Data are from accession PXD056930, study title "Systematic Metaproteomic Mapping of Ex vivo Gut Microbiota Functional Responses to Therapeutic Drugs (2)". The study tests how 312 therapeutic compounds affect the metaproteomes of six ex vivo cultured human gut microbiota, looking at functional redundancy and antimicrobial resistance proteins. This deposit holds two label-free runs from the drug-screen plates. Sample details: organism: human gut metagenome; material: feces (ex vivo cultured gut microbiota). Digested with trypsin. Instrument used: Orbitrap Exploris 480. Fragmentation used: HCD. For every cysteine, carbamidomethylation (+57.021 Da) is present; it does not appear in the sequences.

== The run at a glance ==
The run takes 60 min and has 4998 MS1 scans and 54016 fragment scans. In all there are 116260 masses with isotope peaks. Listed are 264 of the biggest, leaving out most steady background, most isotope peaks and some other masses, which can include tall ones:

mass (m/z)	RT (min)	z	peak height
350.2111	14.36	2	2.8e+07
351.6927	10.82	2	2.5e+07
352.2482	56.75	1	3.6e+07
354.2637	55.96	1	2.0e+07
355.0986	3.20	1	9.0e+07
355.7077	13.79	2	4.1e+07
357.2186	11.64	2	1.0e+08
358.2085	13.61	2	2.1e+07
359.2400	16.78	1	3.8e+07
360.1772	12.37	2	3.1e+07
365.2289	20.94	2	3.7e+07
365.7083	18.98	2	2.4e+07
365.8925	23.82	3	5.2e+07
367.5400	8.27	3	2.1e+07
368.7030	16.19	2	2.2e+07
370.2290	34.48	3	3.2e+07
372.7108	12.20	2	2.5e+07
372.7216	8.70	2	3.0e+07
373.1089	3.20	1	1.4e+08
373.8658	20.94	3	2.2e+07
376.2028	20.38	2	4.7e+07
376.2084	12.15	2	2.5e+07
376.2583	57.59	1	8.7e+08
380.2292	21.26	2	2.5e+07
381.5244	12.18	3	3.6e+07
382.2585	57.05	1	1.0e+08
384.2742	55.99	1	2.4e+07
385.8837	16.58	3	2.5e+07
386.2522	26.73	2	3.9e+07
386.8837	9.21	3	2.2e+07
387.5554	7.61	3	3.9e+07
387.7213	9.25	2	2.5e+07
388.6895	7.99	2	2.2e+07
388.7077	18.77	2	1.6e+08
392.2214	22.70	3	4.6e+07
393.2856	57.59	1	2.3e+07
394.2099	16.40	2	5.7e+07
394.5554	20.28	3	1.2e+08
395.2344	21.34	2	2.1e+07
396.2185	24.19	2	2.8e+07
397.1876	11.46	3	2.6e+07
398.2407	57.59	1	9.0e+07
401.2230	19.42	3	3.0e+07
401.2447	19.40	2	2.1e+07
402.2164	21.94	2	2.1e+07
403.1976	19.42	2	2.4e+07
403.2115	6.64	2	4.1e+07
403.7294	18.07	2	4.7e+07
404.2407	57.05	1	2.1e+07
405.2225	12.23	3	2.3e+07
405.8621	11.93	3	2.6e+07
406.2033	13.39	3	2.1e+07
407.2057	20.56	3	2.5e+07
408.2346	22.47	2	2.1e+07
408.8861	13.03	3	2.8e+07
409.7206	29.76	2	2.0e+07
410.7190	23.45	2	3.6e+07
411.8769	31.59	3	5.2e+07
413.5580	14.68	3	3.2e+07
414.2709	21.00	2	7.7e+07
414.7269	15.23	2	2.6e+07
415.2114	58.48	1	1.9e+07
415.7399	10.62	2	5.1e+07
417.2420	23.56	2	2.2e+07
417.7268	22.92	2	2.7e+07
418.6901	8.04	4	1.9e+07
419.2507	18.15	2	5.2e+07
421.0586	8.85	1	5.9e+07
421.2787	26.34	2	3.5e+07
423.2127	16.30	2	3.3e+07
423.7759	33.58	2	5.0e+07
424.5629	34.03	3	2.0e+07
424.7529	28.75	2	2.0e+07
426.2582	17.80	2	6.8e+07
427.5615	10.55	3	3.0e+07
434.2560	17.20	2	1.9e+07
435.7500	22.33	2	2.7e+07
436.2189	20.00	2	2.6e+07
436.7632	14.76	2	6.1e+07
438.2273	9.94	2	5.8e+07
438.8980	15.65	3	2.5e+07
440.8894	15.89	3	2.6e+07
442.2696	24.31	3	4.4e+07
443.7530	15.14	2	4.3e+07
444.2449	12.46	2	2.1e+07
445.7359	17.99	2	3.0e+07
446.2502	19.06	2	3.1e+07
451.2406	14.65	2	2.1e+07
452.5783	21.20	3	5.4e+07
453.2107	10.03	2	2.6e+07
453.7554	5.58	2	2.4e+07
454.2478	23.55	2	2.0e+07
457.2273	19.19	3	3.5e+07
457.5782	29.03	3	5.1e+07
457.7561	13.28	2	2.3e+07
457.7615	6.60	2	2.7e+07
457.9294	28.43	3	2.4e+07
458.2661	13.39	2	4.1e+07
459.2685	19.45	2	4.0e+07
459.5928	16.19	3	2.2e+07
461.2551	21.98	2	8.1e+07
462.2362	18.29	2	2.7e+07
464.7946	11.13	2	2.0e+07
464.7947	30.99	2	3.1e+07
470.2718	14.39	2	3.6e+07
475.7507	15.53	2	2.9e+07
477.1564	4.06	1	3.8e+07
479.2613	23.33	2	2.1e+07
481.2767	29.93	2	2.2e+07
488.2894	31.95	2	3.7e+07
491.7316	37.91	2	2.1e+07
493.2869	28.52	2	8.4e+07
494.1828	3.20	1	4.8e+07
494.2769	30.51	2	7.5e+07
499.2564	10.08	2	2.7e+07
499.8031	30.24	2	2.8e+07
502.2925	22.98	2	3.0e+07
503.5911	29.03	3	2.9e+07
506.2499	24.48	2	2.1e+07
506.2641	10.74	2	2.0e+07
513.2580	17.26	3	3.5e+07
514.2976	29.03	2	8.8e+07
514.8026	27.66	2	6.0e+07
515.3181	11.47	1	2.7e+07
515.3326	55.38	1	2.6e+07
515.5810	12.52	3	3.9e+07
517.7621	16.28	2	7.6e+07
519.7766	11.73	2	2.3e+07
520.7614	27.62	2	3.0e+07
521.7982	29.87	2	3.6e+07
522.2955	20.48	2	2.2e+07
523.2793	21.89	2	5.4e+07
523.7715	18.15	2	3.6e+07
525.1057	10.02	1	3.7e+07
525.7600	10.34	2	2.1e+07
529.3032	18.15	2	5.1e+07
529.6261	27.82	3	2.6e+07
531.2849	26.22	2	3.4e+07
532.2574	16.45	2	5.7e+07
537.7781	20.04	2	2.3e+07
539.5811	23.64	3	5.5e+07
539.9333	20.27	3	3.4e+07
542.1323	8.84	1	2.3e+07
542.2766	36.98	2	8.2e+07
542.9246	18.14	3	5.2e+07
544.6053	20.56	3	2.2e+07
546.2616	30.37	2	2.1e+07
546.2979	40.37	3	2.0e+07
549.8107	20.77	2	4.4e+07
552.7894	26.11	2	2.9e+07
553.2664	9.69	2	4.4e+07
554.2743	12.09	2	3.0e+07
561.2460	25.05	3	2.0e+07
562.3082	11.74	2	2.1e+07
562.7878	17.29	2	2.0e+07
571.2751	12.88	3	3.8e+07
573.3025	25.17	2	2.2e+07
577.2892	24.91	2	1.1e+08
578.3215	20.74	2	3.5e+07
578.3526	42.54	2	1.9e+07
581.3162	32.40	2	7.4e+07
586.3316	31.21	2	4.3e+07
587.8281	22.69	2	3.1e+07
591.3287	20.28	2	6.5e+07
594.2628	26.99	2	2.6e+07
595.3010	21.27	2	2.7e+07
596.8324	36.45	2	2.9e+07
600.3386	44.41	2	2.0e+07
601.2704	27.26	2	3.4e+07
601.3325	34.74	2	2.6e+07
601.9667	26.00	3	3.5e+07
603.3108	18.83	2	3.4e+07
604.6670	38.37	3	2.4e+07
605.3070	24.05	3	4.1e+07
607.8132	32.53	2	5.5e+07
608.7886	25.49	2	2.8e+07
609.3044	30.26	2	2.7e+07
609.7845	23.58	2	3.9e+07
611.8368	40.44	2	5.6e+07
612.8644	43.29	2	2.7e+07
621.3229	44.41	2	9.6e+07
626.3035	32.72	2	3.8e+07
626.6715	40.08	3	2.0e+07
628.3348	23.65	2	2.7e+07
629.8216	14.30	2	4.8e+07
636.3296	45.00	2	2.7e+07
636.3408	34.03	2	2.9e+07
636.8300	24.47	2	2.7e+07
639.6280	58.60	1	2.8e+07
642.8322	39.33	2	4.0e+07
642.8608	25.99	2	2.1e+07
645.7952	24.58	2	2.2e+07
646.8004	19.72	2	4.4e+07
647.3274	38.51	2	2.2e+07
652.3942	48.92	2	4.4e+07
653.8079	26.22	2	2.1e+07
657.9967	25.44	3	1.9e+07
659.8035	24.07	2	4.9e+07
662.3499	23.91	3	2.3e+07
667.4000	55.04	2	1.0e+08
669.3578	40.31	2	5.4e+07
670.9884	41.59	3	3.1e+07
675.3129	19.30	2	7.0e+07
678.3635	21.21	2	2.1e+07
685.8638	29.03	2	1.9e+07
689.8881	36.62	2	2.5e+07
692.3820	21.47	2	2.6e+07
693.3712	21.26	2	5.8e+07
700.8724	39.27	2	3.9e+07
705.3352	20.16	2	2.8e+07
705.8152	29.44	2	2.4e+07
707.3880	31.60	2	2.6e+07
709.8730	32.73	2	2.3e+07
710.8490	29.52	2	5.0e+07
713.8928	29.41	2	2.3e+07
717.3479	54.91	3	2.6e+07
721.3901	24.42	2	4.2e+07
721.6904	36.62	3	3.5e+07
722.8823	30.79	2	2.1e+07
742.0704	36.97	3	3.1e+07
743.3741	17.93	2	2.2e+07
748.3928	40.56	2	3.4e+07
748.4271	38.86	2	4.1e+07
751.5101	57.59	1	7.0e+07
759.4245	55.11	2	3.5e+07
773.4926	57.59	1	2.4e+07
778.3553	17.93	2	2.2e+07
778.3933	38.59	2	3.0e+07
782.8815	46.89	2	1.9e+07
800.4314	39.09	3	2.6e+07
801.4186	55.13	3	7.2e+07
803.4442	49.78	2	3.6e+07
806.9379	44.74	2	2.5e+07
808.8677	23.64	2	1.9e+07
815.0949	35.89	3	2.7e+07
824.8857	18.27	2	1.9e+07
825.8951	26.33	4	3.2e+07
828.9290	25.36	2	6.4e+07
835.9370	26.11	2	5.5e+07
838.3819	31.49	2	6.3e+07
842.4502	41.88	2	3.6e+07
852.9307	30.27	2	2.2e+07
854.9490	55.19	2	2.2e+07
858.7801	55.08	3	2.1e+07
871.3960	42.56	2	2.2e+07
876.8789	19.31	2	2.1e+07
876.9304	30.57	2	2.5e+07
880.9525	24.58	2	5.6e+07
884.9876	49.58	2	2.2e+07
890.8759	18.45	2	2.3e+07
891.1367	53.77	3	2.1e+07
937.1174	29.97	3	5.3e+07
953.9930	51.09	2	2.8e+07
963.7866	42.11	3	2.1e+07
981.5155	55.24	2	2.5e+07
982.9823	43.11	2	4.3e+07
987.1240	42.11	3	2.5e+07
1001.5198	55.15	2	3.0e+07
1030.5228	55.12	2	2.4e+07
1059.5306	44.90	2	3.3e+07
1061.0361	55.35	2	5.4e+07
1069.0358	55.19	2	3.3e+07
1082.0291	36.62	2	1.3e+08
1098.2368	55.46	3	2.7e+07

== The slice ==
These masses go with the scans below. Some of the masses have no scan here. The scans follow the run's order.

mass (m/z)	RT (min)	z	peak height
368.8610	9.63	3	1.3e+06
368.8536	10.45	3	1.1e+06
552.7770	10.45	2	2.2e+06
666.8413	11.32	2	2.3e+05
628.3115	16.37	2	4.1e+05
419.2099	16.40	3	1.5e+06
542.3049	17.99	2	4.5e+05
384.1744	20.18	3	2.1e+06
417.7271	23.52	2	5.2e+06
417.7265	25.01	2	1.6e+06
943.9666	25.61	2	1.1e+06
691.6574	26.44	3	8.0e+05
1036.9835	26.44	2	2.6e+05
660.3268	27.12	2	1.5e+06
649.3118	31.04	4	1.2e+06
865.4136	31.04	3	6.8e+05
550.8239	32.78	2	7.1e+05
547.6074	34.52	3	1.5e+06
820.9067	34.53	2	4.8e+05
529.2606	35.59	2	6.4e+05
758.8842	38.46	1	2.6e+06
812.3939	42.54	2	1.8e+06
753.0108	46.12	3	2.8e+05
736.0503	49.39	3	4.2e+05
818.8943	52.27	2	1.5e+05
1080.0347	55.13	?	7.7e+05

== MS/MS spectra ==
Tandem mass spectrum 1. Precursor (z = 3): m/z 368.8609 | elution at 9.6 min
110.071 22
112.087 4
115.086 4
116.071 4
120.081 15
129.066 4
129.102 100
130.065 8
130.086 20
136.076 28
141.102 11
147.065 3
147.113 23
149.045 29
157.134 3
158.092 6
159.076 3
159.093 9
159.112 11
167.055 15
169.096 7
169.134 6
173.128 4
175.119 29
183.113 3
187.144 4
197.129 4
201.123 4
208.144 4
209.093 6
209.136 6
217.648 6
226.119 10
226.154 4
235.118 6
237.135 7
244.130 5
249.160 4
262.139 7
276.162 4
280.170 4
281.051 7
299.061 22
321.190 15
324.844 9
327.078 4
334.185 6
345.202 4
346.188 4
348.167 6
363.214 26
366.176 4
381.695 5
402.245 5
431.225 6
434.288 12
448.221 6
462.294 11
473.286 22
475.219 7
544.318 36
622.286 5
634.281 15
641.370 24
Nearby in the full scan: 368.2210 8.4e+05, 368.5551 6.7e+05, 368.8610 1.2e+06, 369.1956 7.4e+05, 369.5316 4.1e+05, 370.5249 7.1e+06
Candidate: DKVKGEWDK
Estimated confidence: 0.90
Ion assignments:
147.113,y1
262.139,y2
448.221,y3
634.281,y5
381.695,y6(2+)
431.225,y7(2+)
244.130,b2
129.102,y1-H2O
130.086,y1-NH3
226.119,b2-H2O
159.093,imm(W)

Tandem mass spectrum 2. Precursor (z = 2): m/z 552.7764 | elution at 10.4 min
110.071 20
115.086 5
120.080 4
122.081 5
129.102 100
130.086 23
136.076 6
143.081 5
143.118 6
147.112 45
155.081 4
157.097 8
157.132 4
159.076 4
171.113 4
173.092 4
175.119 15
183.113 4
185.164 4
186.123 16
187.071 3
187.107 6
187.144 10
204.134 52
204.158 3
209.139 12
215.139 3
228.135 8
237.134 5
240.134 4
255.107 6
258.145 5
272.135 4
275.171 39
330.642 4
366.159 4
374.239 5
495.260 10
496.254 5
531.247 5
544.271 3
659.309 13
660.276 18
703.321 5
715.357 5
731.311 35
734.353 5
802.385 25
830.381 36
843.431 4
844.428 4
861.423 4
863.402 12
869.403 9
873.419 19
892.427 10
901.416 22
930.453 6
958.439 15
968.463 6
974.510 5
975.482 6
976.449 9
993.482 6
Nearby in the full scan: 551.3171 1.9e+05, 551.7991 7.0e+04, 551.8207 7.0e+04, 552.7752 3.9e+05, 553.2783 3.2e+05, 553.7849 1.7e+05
Candidate: DRVCEAVAGK
Estimated confidence: 0.99
Ion assignments:
147.112,y1
204.134,y2
275.171,y3
374.239,y4
734.353,y7
495.260,y9(2+)
272.135,b2
660.276,b5
330.642,b5(2+)
731.311,b6
366.159,b6(2+)
830.381,b7
901.416,b8
958.439,b9
129.102,y1-H2O
130.086,y1-NH3
186.123,y2-H2O
187.107,y2-NH3
258.145,y3-NH3
255.107,b2-NH3
703.321,a6
802.385,a7
873.419,a8
143.118,int AV-CO
171.113,int AV
228.135,int VAG

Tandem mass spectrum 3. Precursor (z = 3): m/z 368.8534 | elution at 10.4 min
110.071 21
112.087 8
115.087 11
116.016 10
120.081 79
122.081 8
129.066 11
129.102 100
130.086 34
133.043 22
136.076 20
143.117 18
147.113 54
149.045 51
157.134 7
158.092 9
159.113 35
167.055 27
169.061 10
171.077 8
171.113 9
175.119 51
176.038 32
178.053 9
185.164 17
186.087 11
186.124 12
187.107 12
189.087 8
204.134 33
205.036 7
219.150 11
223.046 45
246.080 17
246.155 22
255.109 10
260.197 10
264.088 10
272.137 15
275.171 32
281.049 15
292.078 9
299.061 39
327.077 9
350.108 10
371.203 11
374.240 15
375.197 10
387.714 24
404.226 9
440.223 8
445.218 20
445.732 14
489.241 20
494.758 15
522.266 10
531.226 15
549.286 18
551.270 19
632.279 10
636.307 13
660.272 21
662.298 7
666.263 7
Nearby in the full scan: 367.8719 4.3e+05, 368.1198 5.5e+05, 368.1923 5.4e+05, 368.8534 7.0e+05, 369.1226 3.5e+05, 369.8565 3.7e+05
Same neutral mass as scan 2, in a different charge state and at about the same time. Recurring here: that scan's b2, b5, y1, y2, y3 and y4.
Candidate: DRVCEAVAGK
Estimated confidence: 0.99
Ion assignments:
147.113,y1
204.134,y2
275.171,y3
374.240,y4
272.137,b2
371.203,b3
660.272,b5
129.102,y1-H2O
130.086,y1-NH3
186.124,y2-H2O
187.107,y2-NH3
255.109,b2-NH3
632.279,a5
112.087,imm(R-NH3)
133.043,imm(C(cam))

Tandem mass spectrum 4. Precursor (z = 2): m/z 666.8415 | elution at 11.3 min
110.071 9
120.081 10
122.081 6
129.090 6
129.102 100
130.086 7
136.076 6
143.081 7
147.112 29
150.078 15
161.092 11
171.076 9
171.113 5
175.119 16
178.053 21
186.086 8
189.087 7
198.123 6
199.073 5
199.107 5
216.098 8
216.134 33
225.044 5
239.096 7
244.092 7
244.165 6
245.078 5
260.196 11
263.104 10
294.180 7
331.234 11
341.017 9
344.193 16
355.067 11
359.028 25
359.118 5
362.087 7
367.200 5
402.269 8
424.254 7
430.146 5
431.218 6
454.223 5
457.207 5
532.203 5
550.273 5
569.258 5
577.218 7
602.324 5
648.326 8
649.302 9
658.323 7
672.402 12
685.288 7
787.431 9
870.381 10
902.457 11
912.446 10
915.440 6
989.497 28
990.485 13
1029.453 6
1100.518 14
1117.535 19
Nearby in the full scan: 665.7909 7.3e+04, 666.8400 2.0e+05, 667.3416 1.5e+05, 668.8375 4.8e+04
Candidate: SKQSDDAAQAALK
Estimated confidence: 0.99
Ion assignments:
147.112,y1
260.196,y2
331.234,y3
402.269,y4
672.402,y7
787.431,y8
902.457,y9
989.497,y10
1117.535,y11
216.134,b2
344.193,b3
129.102,y1-H2O
130.086,y1-NH3
1100.518,y11-NH3
550.273,y11-H2O(2+)
198.123,b2-H2O
199.107,b2-NH3
457.207,b9-H2O(2+)
658.323,precursor-NH3(2+)

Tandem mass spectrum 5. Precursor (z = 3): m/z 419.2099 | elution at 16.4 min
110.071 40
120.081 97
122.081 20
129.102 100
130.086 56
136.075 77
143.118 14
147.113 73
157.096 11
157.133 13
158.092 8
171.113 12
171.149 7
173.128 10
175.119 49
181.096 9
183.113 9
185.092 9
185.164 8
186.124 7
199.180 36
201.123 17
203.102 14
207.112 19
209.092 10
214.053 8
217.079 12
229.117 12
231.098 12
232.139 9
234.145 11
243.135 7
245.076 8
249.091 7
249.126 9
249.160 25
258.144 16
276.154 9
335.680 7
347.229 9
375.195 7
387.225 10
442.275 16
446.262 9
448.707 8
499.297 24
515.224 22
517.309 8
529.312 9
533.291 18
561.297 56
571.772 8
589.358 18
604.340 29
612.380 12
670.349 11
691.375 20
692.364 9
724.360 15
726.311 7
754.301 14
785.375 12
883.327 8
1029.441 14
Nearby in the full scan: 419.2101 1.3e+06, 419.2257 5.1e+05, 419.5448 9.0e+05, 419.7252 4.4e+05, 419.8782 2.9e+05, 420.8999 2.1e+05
Candidate: ILDEDHSGLEK
Estimated confidence: 0.99
Ion assignments:
147.113,y1
276.154,y2
446.262,y4
533.291,y5
670.349,y6
335.680,y6(2+)
785.375,y7
1029.441,y9
515.224,y9(2+)
571.772,y10(2+)
129.102,y1-H2O
130.086,y1-NH3
258.144,y2-H2O
448.707,y8-H2O(2+)
199.180,a2
110.071,imm(H)

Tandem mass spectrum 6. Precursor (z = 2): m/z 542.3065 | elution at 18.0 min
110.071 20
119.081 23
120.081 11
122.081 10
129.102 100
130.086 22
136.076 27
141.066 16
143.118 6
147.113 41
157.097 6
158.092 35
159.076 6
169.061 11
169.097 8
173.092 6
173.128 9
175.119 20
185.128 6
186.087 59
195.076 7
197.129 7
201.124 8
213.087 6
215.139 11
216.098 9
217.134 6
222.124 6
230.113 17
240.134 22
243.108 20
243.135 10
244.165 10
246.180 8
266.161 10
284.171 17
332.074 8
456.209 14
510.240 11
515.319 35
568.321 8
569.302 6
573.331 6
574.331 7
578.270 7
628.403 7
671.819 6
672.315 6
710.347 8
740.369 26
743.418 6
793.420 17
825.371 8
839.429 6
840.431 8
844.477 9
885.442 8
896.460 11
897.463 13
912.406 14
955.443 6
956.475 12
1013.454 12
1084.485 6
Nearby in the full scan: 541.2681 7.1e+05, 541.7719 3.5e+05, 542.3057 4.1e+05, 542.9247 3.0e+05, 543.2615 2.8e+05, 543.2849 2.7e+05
Candidate: [-17.0265]-QKTDIPATVK
Estimated confidence: 0.99
Ion assignments:
147.113,y1
246.180,y2
515.319,y5
628.403,y6
844.477,y8
240.134,b2
456.209,b4
129.102,y1-H2O
130.086,y1-NH3
222.124,b2-H2O
Another precursor seems to contribute: TQIEAATSDYDREK [z=3] - b2 230.113, y5 710.347, y6 825.371, y7 912.406, y8 1013.454, y9 1084.485

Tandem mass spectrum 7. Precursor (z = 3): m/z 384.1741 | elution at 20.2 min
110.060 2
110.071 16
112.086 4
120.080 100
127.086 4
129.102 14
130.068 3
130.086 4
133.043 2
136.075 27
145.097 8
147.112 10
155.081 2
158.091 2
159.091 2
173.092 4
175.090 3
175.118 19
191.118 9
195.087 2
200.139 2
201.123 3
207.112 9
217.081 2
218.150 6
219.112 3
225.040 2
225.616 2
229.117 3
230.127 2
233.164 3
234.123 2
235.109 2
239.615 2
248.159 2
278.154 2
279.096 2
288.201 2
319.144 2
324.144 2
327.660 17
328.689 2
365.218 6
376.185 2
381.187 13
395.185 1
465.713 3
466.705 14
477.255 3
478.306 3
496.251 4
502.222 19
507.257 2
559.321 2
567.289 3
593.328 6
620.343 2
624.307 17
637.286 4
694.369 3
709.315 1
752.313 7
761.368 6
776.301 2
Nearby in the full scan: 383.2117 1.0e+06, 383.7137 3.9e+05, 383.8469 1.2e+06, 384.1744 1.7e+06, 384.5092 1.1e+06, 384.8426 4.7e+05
Candidate: FAYDCYRR
Estimated confidence: 0.70
Ion assignments:
175.118,y1
327.660,y4(2+)
466.705,y6(2+)
502.222,y7(2+)
219.112,b2
158.091,y1-NH3
477.255,y3-NH3
637.286,y4-NH3
319.144,y4-NH3(2+)
752.313,y5-NH3
191.118,a2
207.112,int AY-CO
235.109,int AY
279.096,int YD
112.086,imm(R-NH3)
120.080,imm(F)
133.043,imm(C(cam))
136.075,imm(Y)

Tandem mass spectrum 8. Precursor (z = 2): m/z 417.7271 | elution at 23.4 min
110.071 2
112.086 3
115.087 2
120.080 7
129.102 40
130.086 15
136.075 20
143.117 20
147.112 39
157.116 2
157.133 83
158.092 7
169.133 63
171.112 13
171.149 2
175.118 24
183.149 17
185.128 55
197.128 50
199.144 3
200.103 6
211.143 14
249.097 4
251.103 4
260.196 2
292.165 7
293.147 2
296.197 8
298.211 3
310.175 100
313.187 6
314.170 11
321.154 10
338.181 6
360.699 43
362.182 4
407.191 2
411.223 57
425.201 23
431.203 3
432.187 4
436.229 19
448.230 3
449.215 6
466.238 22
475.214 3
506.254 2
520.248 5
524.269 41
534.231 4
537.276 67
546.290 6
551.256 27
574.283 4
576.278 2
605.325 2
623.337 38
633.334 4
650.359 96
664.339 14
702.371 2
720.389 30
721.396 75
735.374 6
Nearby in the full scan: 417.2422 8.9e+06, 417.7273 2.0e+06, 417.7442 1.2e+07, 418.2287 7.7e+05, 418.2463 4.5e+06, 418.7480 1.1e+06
Candidate: VALDFGGR
Estimated confidence: 0.90
Ion assignments:
175.118,y1
436.229,y4
551.256,y5
664.339,y6
735.374,y7
171.112,b2
546.290,b5
158.092,y1-NH3
534.231,y5-NH3
143.117,a2
112.086,imm(R-NH3)
120.080,imm(F)

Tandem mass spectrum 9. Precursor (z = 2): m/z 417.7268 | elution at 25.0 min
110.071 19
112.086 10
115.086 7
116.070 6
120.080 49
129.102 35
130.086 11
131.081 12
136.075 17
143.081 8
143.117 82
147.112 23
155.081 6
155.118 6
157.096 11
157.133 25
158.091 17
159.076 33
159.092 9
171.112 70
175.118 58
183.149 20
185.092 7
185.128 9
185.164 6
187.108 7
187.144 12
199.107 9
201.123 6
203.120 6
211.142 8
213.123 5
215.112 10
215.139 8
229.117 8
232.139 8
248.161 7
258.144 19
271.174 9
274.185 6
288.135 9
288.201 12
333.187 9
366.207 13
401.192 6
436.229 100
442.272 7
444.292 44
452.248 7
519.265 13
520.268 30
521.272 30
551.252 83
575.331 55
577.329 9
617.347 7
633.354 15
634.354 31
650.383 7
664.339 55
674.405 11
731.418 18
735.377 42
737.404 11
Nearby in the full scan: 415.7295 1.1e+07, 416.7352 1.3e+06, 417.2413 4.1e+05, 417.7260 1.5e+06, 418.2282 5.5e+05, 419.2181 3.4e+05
Same precursor as scan 8, but 2 min later. Recurring here: that scan's b2, y1, y4, y5, y6 and y7.
Candidate: VALDFGGR
Estimated confidence: 0.90
Ion assignments:
175.118,y1
232.139,y2
436.229,y4
551.252,y5
664.339,y6
735.377,y7
171.112,b2
158.091,y1-NH3
215.112,y2-NH3
143.117,a2
157.133,int AL-CO
185.128,int AL
201.123,int LD-CO
229.117,int LD
112.086,imm(R-NH3)
120.080,imm(F)

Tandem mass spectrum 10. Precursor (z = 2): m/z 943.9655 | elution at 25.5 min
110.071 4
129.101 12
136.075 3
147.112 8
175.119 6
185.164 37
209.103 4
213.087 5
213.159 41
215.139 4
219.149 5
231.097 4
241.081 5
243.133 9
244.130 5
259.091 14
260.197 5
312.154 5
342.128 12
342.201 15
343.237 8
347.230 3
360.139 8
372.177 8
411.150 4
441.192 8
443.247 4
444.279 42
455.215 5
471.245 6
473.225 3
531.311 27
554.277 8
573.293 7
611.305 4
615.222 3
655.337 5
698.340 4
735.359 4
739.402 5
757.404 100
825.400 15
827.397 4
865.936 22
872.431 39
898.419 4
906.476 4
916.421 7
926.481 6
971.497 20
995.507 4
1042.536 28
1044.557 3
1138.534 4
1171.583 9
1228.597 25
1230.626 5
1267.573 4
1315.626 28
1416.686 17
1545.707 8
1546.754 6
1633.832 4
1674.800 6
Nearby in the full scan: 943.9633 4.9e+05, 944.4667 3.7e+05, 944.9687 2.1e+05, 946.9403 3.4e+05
Candidate: VLEETSGEAVDPESPSLK
Estimated confidence: 0.99
Ion assignments:
147.112,y1
260.197,y2
347.230,y3
444.279,y4
531.311,y5
757.404,y7
872.431,y8
971.497,y9
1042.536,y10
1171.583,y11
1228.597,y12
1315.626,y13
1416.686,y14
1545.707,y15
213.159,b2
342.201,b3
471.245,b4
916.421,b9
129.101,y1-H2O
739.402,y7-H2O
554.277,b5-H2O
698.340,b7-H2O
898.419,b9-H2O
185.164,a2
443.247,a4
213.087,int DP
215.139,int LE-CO
231.097,int ET
241.081,int EE-H2O
243.133,int LE
259.091,int EE
312.154,int VDP
342.128,int DPE
360.139,int EET
372.177,int LEE
441.192,int VDPE
473.225,int LEET

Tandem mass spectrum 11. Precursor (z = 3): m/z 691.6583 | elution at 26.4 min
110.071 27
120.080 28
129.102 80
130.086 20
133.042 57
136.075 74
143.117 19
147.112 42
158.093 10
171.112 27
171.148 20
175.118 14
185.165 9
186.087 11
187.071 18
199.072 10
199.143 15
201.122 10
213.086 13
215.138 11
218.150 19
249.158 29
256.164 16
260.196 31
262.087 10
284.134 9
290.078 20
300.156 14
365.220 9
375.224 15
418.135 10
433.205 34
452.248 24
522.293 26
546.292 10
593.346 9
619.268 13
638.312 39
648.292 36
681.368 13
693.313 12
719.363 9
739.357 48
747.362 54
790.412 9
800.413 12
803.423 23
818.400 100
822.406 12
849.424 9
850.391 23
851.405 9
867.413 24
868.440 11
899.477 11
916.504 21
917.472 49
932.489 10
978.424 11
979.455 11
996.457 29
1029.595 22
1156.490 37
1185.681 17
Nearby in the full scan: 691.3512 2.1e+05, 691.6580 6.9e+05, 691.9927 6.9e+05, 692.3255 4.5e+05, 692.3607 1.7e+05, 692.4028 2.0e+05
Candidate: KPDGSYVAVCEQTGESFAK
Estimated confidence: 0.99
Ion assignments:
147.112,y1
218.150,y2
365.220,y3
452.248,y4
638.312,y6
739.357,y7
867.413,y8
996.457,y9
1156.490,y10
648.292,b6
747.362,b7
818.400,b8
917.472,b9
129.102,y1-H2O
130.086,y1-NH3
201.122,y2-NH3
850.391,y8-NH3
619.268,y11-H2O(2+)
143.117,int VA-CO
171.112,int VA
187.071,int GE
213.086,int PD
262.087,int CE-CO
290.078,int CE
418.135,int CEQ
120.080,imm(F)
133.042,imm(C(cam))
136.075,imm(Y)

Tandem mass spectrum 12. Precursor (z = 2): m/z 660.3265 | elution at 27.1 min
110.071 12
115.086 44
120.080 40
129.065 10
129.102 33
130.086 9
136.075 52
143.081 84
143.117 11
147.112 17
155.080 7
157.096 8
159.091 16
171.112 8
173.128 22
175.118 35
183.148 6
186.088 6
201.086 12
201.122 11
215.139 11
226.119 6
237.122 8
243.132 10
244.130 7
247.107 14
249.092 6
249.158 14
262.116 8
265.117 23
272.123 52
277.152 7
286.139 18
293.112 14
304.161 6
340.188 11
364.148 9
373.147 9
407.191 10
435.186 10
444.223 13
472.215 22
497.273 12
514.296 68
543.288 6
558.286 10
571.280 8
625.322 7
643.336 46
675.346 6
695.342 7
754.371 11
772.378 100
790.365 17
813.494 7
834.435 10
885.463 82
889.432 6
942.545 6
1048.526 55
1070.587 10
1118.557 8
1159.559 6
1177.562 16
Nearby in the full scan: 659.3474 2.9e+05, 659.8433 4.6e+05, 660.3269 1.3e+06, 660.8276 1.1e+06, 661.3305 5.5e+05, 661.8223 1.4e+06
Candidate: AAEYLEEPIER
Estimated confidence: 0.99
Ion assignments:
175.118,y1
304.161,y2
514.296,y4
643.336,y5
772.378,y6
885.463,y7
1048.526,y8
1177.562,y9
143.081,b2
272.123,b3
435.186,b4
497.273,y4-NH3
625.322,y5-H2O
754.371,y6-H2O
1159.559,y9-H2O
115.086,a2
244.130,a3
407.191,a4
201.086,int AE
215.139,int LE-CO
243.132,int LE
249.158,int YL-CO
265.117,int EY-CO
277.152,int YL
293.112,int EY
340.188,int EPI
364.148,int AEY
136.075,imm(Y)

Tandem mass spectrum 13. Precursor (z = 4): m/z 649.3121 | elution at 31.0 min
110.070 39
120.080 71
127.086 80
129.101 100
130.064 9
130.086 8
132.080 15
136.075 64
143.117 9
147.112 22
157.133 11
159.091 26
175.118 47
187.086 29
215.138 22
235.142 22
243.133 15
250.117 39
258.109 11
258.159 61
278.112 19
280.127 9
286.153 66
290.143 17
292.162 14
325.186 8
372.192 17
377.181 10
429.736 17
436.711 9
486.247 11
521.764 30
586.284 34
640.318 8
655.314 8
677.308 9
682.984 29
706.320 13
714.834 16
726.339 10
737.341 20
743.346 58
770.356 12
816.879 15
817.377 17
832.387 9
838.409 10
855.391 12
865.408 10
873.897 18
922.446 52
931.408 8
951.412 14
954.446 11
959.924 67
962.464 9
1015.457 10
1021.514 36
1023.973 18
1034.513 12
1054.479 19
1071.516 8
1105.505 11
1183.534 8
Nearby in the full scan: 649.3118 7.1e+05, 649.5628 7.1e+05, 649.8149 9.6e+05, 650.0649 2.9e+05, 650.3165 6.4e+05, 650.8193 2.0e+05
Candidate: VWVYKGDNFGQEEAVEAPREDR
Estimated confidence: 0.99
Ion assignments:
175.118,y1
290.143,y2
372.192,y6(2+)
436.711,y7(2+)
486.247,y8(2+)
521.764,y9(2+)
586.284,y10(2+)
714.834,y12(2+)
743.346,y13(2+)
816.879,y14(2+)
873.897,y15(2+)
931.408,y16(2+)
959.924,y17(2+)
1023.973,y18(2+)
682.984,y18(3+)
1105.505,y19(2+)
737.341,y19(3+)
770.356,y20(3+)
832.387,y21(3+)
286.153,b2
962.464,b8
655.314,y5-NH3
726.339,y6-NH3
855.391,y7-NH3
706.320,y12-NH3(2+)
951.412,y17-NH3(2+)
1015.457,y18-NH3(2+)
258.159,a2
865.408,precursor(3+)
258.109,int QE
292.162,int YK
120.080,imm(F)
136.075,imm(Y)
159.091,imm(W)
817.377,y14(2+) iso1

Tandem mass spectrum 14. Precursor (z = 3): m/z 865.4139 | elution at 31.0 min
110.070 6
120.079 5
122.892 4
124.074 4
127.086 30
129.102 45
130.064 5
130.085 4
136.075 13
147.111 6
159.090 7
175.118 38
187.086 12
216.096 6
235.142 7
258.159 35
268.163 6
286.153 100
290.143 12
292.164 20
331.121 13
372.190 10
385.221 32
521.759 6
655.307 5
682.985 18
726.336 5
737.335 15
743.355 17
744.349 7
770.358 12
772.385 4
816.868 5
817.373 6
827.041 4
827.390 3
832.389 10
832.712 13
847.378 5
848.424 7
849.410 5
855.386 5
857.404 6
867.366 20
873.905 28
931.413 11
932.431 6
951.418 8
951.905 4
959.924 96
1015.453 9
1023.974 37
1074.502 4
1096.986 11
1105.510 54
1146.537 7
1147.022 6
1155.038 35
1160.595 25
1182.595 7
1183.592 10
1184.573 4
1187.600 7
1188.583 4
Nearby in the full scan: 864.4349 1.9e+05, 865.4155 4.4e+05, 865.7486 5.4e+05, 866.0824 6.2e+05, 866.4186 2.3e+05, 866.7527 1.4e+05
The same neutral mass as scan 13, at another charge and at about the same time. Recurring here: that scan's y15(2+), y16(2+), y17(2+), y18(2+), y19(2+), y19(3+), y20(3+) and y21(3+).
Candidate: VWVYKGDNFGQEEAVEAPREDR
Estimated confidence: 0.99
Ion assignments:
175.118,y1
290.143,y2
372.190,y6(2+)
521.759,y9(2+)
743.355,y13(2+)
816.868,y14(2+)
873.905,y15(2+)
931.413,y16(2+)
959.924,y17(2+)
1023.974,y18(2+)
1105.510,y19(2+)
737.335,y19(3+)
1155.038,y20(2+)
770.358,y20(3+)
832.389,y21(3+)
286.153,b2
385.221,b3
848.424,b7
655.307,y5-NH3
855.386,y7-NH3
951.418,y17-NH3(2+)
1015.453,y18-NH3(2+)
1096.986,y19-NH3(2+)
1146.537,y20-NH3(2+)
258.159,a2
292.164,int YK
120.079,imm(F)
136.075,imm(Y)
159.090,imm(W)
817.373,y14(2+) iso1

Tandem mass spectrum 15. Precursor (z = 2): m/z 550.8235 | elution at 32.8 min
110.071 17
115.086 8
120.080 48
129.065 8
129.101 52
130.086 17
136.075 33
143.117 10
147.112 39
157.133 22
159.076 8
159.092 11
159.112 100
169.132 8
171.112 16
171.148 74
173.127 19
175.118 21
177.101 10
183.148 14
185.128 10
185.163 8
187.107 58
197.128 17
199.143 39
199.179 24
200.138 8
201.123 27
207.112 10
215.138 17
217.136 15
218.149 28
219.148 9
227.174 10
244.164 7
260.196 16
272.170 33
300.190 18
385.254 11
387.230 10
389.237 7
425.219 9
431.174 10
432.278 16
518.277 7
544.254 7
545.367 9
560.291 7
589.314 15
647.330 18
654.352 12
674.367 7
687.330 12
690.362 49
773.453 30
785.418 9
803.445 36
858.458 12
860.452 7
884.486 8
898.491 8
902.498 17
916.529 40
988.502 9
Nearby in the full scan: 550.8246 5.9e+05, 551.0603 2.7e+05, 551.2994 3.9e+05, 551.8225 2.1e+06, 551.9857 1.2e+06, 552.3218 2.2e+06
Candidate: VVEPMITLAK
Estimated confidence: 0.99
Ion assignments:
147.112,y1
218.149,y2
432.278,y4
545.367,y5
773.453,y7
387.230,y7(2+)
902.498,y8
199.143,b2
129.101,y1-H2O
130.086,y1-NH3
200.138,y2-H2O
201.123,y2-NH3
884.486,y8-H2O
171.148,a2
300.190,a3
Another precursor seems to contribute: SVLLTAEELK [z=2] - b2 187.107, y2 260.196, y3 389.237, y4 518.277, y5 589.314, y6 690.362, y7 803.445, y8 916.529

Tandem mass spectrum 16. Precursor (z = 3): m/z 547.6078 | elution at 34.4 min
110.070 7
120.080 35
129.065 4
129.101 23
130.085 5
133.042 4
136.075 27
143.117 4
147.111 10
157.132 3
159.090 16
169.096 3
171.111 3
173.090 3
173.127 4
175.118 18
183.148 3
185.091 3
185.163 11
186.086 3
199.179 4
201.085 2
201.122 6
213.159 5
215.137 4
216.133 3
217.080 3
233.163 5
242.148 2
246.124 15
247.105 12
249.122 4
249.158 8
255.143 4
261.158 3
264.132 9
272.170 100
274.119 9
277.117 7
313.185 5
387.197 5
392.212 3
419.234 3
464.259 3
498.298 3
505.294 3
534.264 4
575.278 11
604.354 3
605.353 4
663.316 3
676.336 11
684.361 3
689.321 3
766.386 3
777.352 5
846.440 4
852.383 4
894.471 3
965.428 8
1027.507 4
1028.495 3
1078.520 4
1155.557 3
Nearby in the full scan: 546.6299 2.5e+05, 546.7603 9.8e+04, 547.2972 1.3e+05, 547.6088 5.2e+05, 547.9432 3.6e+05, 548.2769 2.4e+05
Candidate: QYLFENPSKFDPR
Estimated confidence: 0.90
Ion assignments:
175.118,y1
272.170,y2
387.197,y3
534.264,y4
846.440,y7
255.143,y2-NH3
274.119,b2-H2O
777.352,b6-H2O
264.132,a2
185.091,int PS
216.133,int SK
233.163,int LF-CO
249.122,int FE-CO
261.158,int LF
277.117,int FE
313.185,int PSK
575.278,int PSKFD
120.080,imm(F)
136.075,imm(Y)

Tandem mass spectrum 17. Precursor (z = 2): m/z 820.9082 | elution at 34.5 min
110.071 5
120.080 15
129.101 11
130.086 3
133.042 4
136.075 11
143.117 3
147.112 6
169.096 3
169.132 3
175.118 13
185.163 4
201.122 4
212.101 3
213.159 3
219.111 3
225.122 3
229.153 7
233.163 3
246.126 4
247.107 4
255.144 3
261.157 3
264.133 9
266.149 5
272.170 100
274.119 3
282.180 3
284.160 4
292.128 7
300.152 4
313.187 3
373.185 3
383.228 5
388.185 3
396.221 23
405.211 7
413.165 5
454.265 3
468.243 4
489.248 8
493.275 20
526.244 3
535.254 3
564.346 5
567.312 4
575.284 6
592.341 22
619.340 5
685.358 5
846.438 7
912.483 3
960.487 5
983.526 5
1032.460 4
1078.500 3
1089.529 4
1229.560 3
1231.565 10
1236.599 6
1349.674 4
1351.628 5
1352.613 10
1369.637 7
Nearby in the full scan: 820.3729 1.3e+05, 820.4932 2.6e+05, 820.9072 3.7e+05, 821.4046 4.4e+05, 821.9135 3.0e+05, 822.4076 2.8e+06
The same neutral mass as scan 16, in a different charge state and at about the same time. Recurring here: that scan's y1, y2 and y7.
Candidate: QYLFENPSKFDPR
Estimated confidence: 0.99
Ion assignments:
175.118,y1
272.170,y2
846.438,y7
960.487,y8
1089.529,y9
1236.599,y10
1349.674,y11
292.128,b2
405.211,b3
1369.637,b11
255.144,y2-NH3
274.119,b2-H2O
388.185,b3-NH3
535.254,b4-NH3
1351.628,b11-H2O
1352.613,b11-NH3
264.133,a2
212.101,int NP
233.163,int LF-CO
261.157,int LF
313.187,int PSK
575.284,int PSKFD
120.080,imm(F)
136.075,imm(Y)

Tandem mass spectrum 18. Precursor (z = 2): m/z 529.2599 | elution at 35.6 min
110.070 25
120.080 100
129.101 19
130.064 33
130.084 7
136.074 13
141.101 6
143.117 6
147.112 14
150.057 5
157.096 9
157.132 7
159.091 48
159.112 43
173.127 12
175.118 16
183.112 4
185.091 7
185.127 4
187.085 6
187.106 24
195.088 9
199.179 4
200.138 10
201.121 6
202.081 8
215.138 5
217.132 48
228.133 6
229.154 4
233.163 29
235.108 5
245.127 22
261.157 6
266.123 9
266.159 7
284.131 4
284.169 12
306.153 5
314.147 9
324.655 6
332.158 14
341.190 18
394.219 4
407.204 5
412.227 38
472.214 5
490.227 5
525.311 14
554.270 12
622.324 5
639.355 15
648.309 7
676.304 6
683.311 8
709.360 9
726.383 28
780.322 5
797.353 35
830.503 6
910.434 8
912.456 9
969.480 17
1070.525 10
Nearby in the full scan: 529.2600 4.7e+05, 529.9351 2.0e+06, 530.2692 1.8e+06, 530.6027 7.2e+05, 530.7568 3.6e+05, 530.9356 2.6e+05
Candidate: no peptide assigned

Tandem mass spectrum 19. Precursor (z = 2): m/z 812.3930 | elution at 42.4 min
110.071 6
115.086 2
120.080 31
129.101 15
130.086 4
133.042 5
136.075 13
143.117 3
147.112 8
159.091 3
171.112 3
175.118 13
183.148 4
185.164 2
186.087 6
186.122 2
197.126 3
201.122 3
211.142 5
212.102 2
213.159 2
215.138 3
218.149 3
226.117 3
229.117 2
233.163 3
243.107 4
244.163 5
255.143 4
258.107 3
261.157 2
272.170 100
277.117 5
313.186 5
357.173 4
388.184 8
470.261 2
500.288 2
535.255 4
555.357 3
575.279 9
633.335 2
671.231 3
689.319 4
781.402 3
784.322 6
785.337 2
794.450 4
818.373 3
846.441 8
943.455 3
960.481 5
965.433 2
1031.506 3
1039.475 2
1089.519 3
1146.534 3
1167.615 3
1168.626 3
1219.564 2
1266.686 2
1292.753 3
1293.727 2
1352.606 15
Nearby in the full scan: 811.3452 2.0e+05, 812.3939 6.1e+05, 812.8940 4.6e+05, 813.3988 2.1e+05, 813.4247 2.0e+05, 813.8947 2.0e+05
Compared with scan 16, the neutral mass is about 17.03 Da lighter. Recurring here: that scan's y1, y2 and y7.
Candidate: [-17.0265]-QYLFENPSKFDPR
Estimated confidence: 0.99
Ion assignments:
175.118,y1
272.170,y2
846.441,y7
960.481,y8
1089.519,y9
388.184,b3
535.255,b4
1352.606,b11
255.143,y2-NH3
943.455,y8-NH3
1219.564,b10-H2O
212.102,int NP
233.163,int LF-CO
261.157,int LF
277.117,int FE
313.186,int PSK
575.279,int PSKFD
120.080,imm(F)
136.075,imm(Y)

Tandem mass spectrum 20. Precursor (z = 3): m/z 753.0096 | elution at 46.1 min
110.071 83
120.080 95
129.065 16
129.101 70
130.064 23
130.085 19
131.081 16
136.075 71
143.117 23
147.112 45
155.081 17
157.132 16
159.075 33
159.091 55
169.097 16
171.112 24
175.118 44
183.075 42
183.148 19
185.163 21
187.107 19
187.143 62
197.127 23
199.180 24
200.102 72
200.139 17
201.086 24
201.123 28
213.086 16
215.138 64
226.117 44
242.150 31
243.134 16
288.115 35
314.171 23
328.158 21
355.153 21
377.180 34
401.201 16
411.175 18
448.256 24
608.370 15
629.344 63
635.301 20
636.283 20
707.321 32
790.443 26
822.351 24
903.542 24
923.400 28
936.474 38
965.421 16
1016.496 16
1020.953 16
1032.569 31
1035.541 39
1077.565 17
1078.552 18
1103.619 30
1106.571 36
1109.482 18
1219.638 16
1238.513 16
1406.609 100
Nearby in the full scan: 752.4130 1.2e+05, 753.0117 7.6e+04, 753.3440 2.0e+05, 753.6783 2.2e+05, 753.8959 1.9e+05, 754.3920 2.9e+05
Candidate: AQQLSWHPAEWTDASGWMR
Estimated confidence: 0.99
Ion assignments:
175.118,y1
636.283,y5
707.321,y6
822.351,y7
923.400,y8
1109.482,y9
1238.513,y10
1406.609,y12
965.421,y16(2+)
200.102,b2
328.158,b3
1020.953,y17-NH3(2+)
183.075,b2-NH3
288.115,int TDA
411.175,int SWH
110.071,imm(H)
159.091,imm(W)

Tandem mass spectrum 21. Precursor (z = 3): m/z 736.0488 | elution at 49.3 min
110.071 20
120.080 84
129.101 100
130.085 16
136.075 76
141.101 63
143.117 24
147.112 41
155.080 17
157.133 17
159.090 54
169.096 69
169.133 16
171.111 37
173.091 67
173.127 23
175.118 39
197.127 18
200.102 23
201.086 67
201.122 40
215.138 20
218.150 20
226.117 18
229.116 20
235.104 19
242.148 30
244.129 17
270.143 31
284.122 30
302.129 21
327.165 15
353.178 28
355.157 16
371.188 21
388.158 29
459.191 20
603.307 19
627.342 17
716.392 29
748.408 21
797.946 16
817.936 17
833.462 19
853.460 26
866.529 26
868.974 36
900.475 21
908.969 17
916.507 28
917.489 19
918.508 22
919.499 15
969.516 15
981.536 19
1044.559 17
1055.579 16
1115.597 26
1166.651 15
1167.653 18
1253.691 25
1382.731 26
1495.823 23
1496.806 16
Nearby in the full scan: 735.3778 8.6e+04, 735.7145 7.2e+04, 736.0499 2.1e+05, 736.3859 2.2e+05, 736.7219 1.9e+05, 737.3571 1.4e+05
Candidate: AETAQAYLDKAQSIIDQAAAK
Estimated confidence: 0.99
Ion assignments:
147.112,y1
218.150,y2
603.307,y6
716.392,y7
916.507,y9
1044.559,y10
1115.597,y11
817.936,y15(2+)
853.460,y16(2+)
917.489,y17(2+)
201.086,b2
302.129,b3
129.101,y1-H2O
130.085,y1-NH3
201.122,y2-NH3
908.969,y17-NH3(2+)
284.122,b3-H2O
355.157,b4-H2O
173.091,a2
136.075,imm(Y)

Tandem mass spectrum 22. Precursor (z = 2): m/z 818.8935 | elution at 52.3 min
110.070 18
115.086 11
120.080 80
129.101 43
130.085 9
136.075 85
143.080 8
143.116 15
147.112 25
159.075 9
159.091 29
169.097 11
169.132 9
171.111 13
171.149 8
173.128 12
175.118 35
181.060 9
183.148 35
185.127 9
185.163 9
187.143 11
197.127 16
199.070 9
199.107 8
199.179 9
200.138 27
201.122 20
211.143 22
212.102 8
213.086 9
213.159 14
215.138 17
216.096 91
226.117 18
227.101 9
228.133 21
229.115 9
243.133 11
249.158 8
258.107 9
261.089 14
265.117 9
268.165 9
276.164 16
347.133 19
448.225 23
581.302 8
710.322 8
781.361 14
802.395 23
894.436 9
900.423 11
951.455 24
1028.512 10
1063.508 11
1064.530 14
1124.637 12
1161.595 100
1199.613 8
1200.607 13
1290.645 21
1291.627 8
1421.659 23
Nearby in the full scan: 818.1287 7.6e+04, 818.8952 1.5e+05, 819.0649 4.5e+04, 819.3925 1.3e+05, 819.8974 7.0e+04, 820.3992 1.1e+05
Candidate: SQMEPLGLAFDWSR
Estimated confidence: 0.99
Ion assignments:
175.118,y1
448.225,y3
710.322,y5
781.361,y6
894.436,y7
951.455,y8
1064.530,y9
1161.595,y10
581.302,y10(2+)
1290.645,y11
1421.659,y12
216.096,b2
347.133,b3
199.070,b2-NH3
268.165,int PLG
120.080,imm(F)
159.091,imm(W)

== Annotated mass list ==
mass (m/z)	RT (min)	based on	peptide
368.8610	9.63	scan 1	DKVKGEWDK
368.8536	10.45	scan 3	DRVCEAVAGK
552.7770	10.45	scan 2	DRVCEAVAGK
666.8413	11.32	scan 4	SKQSDDAAQAALK
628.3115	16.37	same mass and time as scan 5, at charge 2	ILDEDHSGLEK
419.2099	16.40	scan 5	ILDEDHSGLEK
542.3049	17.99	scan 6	[-17.0265]-QKTDIPATVK
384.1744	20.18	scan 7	FAYDCYRR (uncertain)
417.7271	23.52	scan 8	VALDFGGR
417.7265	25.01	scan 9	VALDFGGR
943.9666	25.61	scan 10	VLEETSGEAVDPESPSLK
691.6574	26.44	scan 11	KPDGSYVAVCEQTGESFAK
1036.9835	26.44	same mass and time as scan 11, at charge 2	KPDGSYVAVCEQTGESFAK
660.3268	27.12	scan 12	AAEYLEEPIER
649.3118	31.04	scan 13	VWVYKGDNFGQEEAVEAPREDR
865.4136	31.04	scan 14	VWVYKGDNFGQEEAVEAPREDR
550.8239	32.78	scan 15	VVEPMITLAK
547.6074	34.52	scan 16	QYLFENPSKFDPR
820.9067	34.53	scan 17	QYLFENPSKFDPR
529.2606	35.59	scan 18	no label
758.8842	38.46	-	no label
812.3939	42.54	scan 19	[-17.0265]-QYLFENPSKFDPR
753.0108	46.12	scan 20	AQQLSWHPAEWTDASGWMR
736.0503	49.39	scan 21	AETAQAYLDKAQSIIDQAAAK
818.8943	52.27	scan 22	SQMEPLGLAFDWSR
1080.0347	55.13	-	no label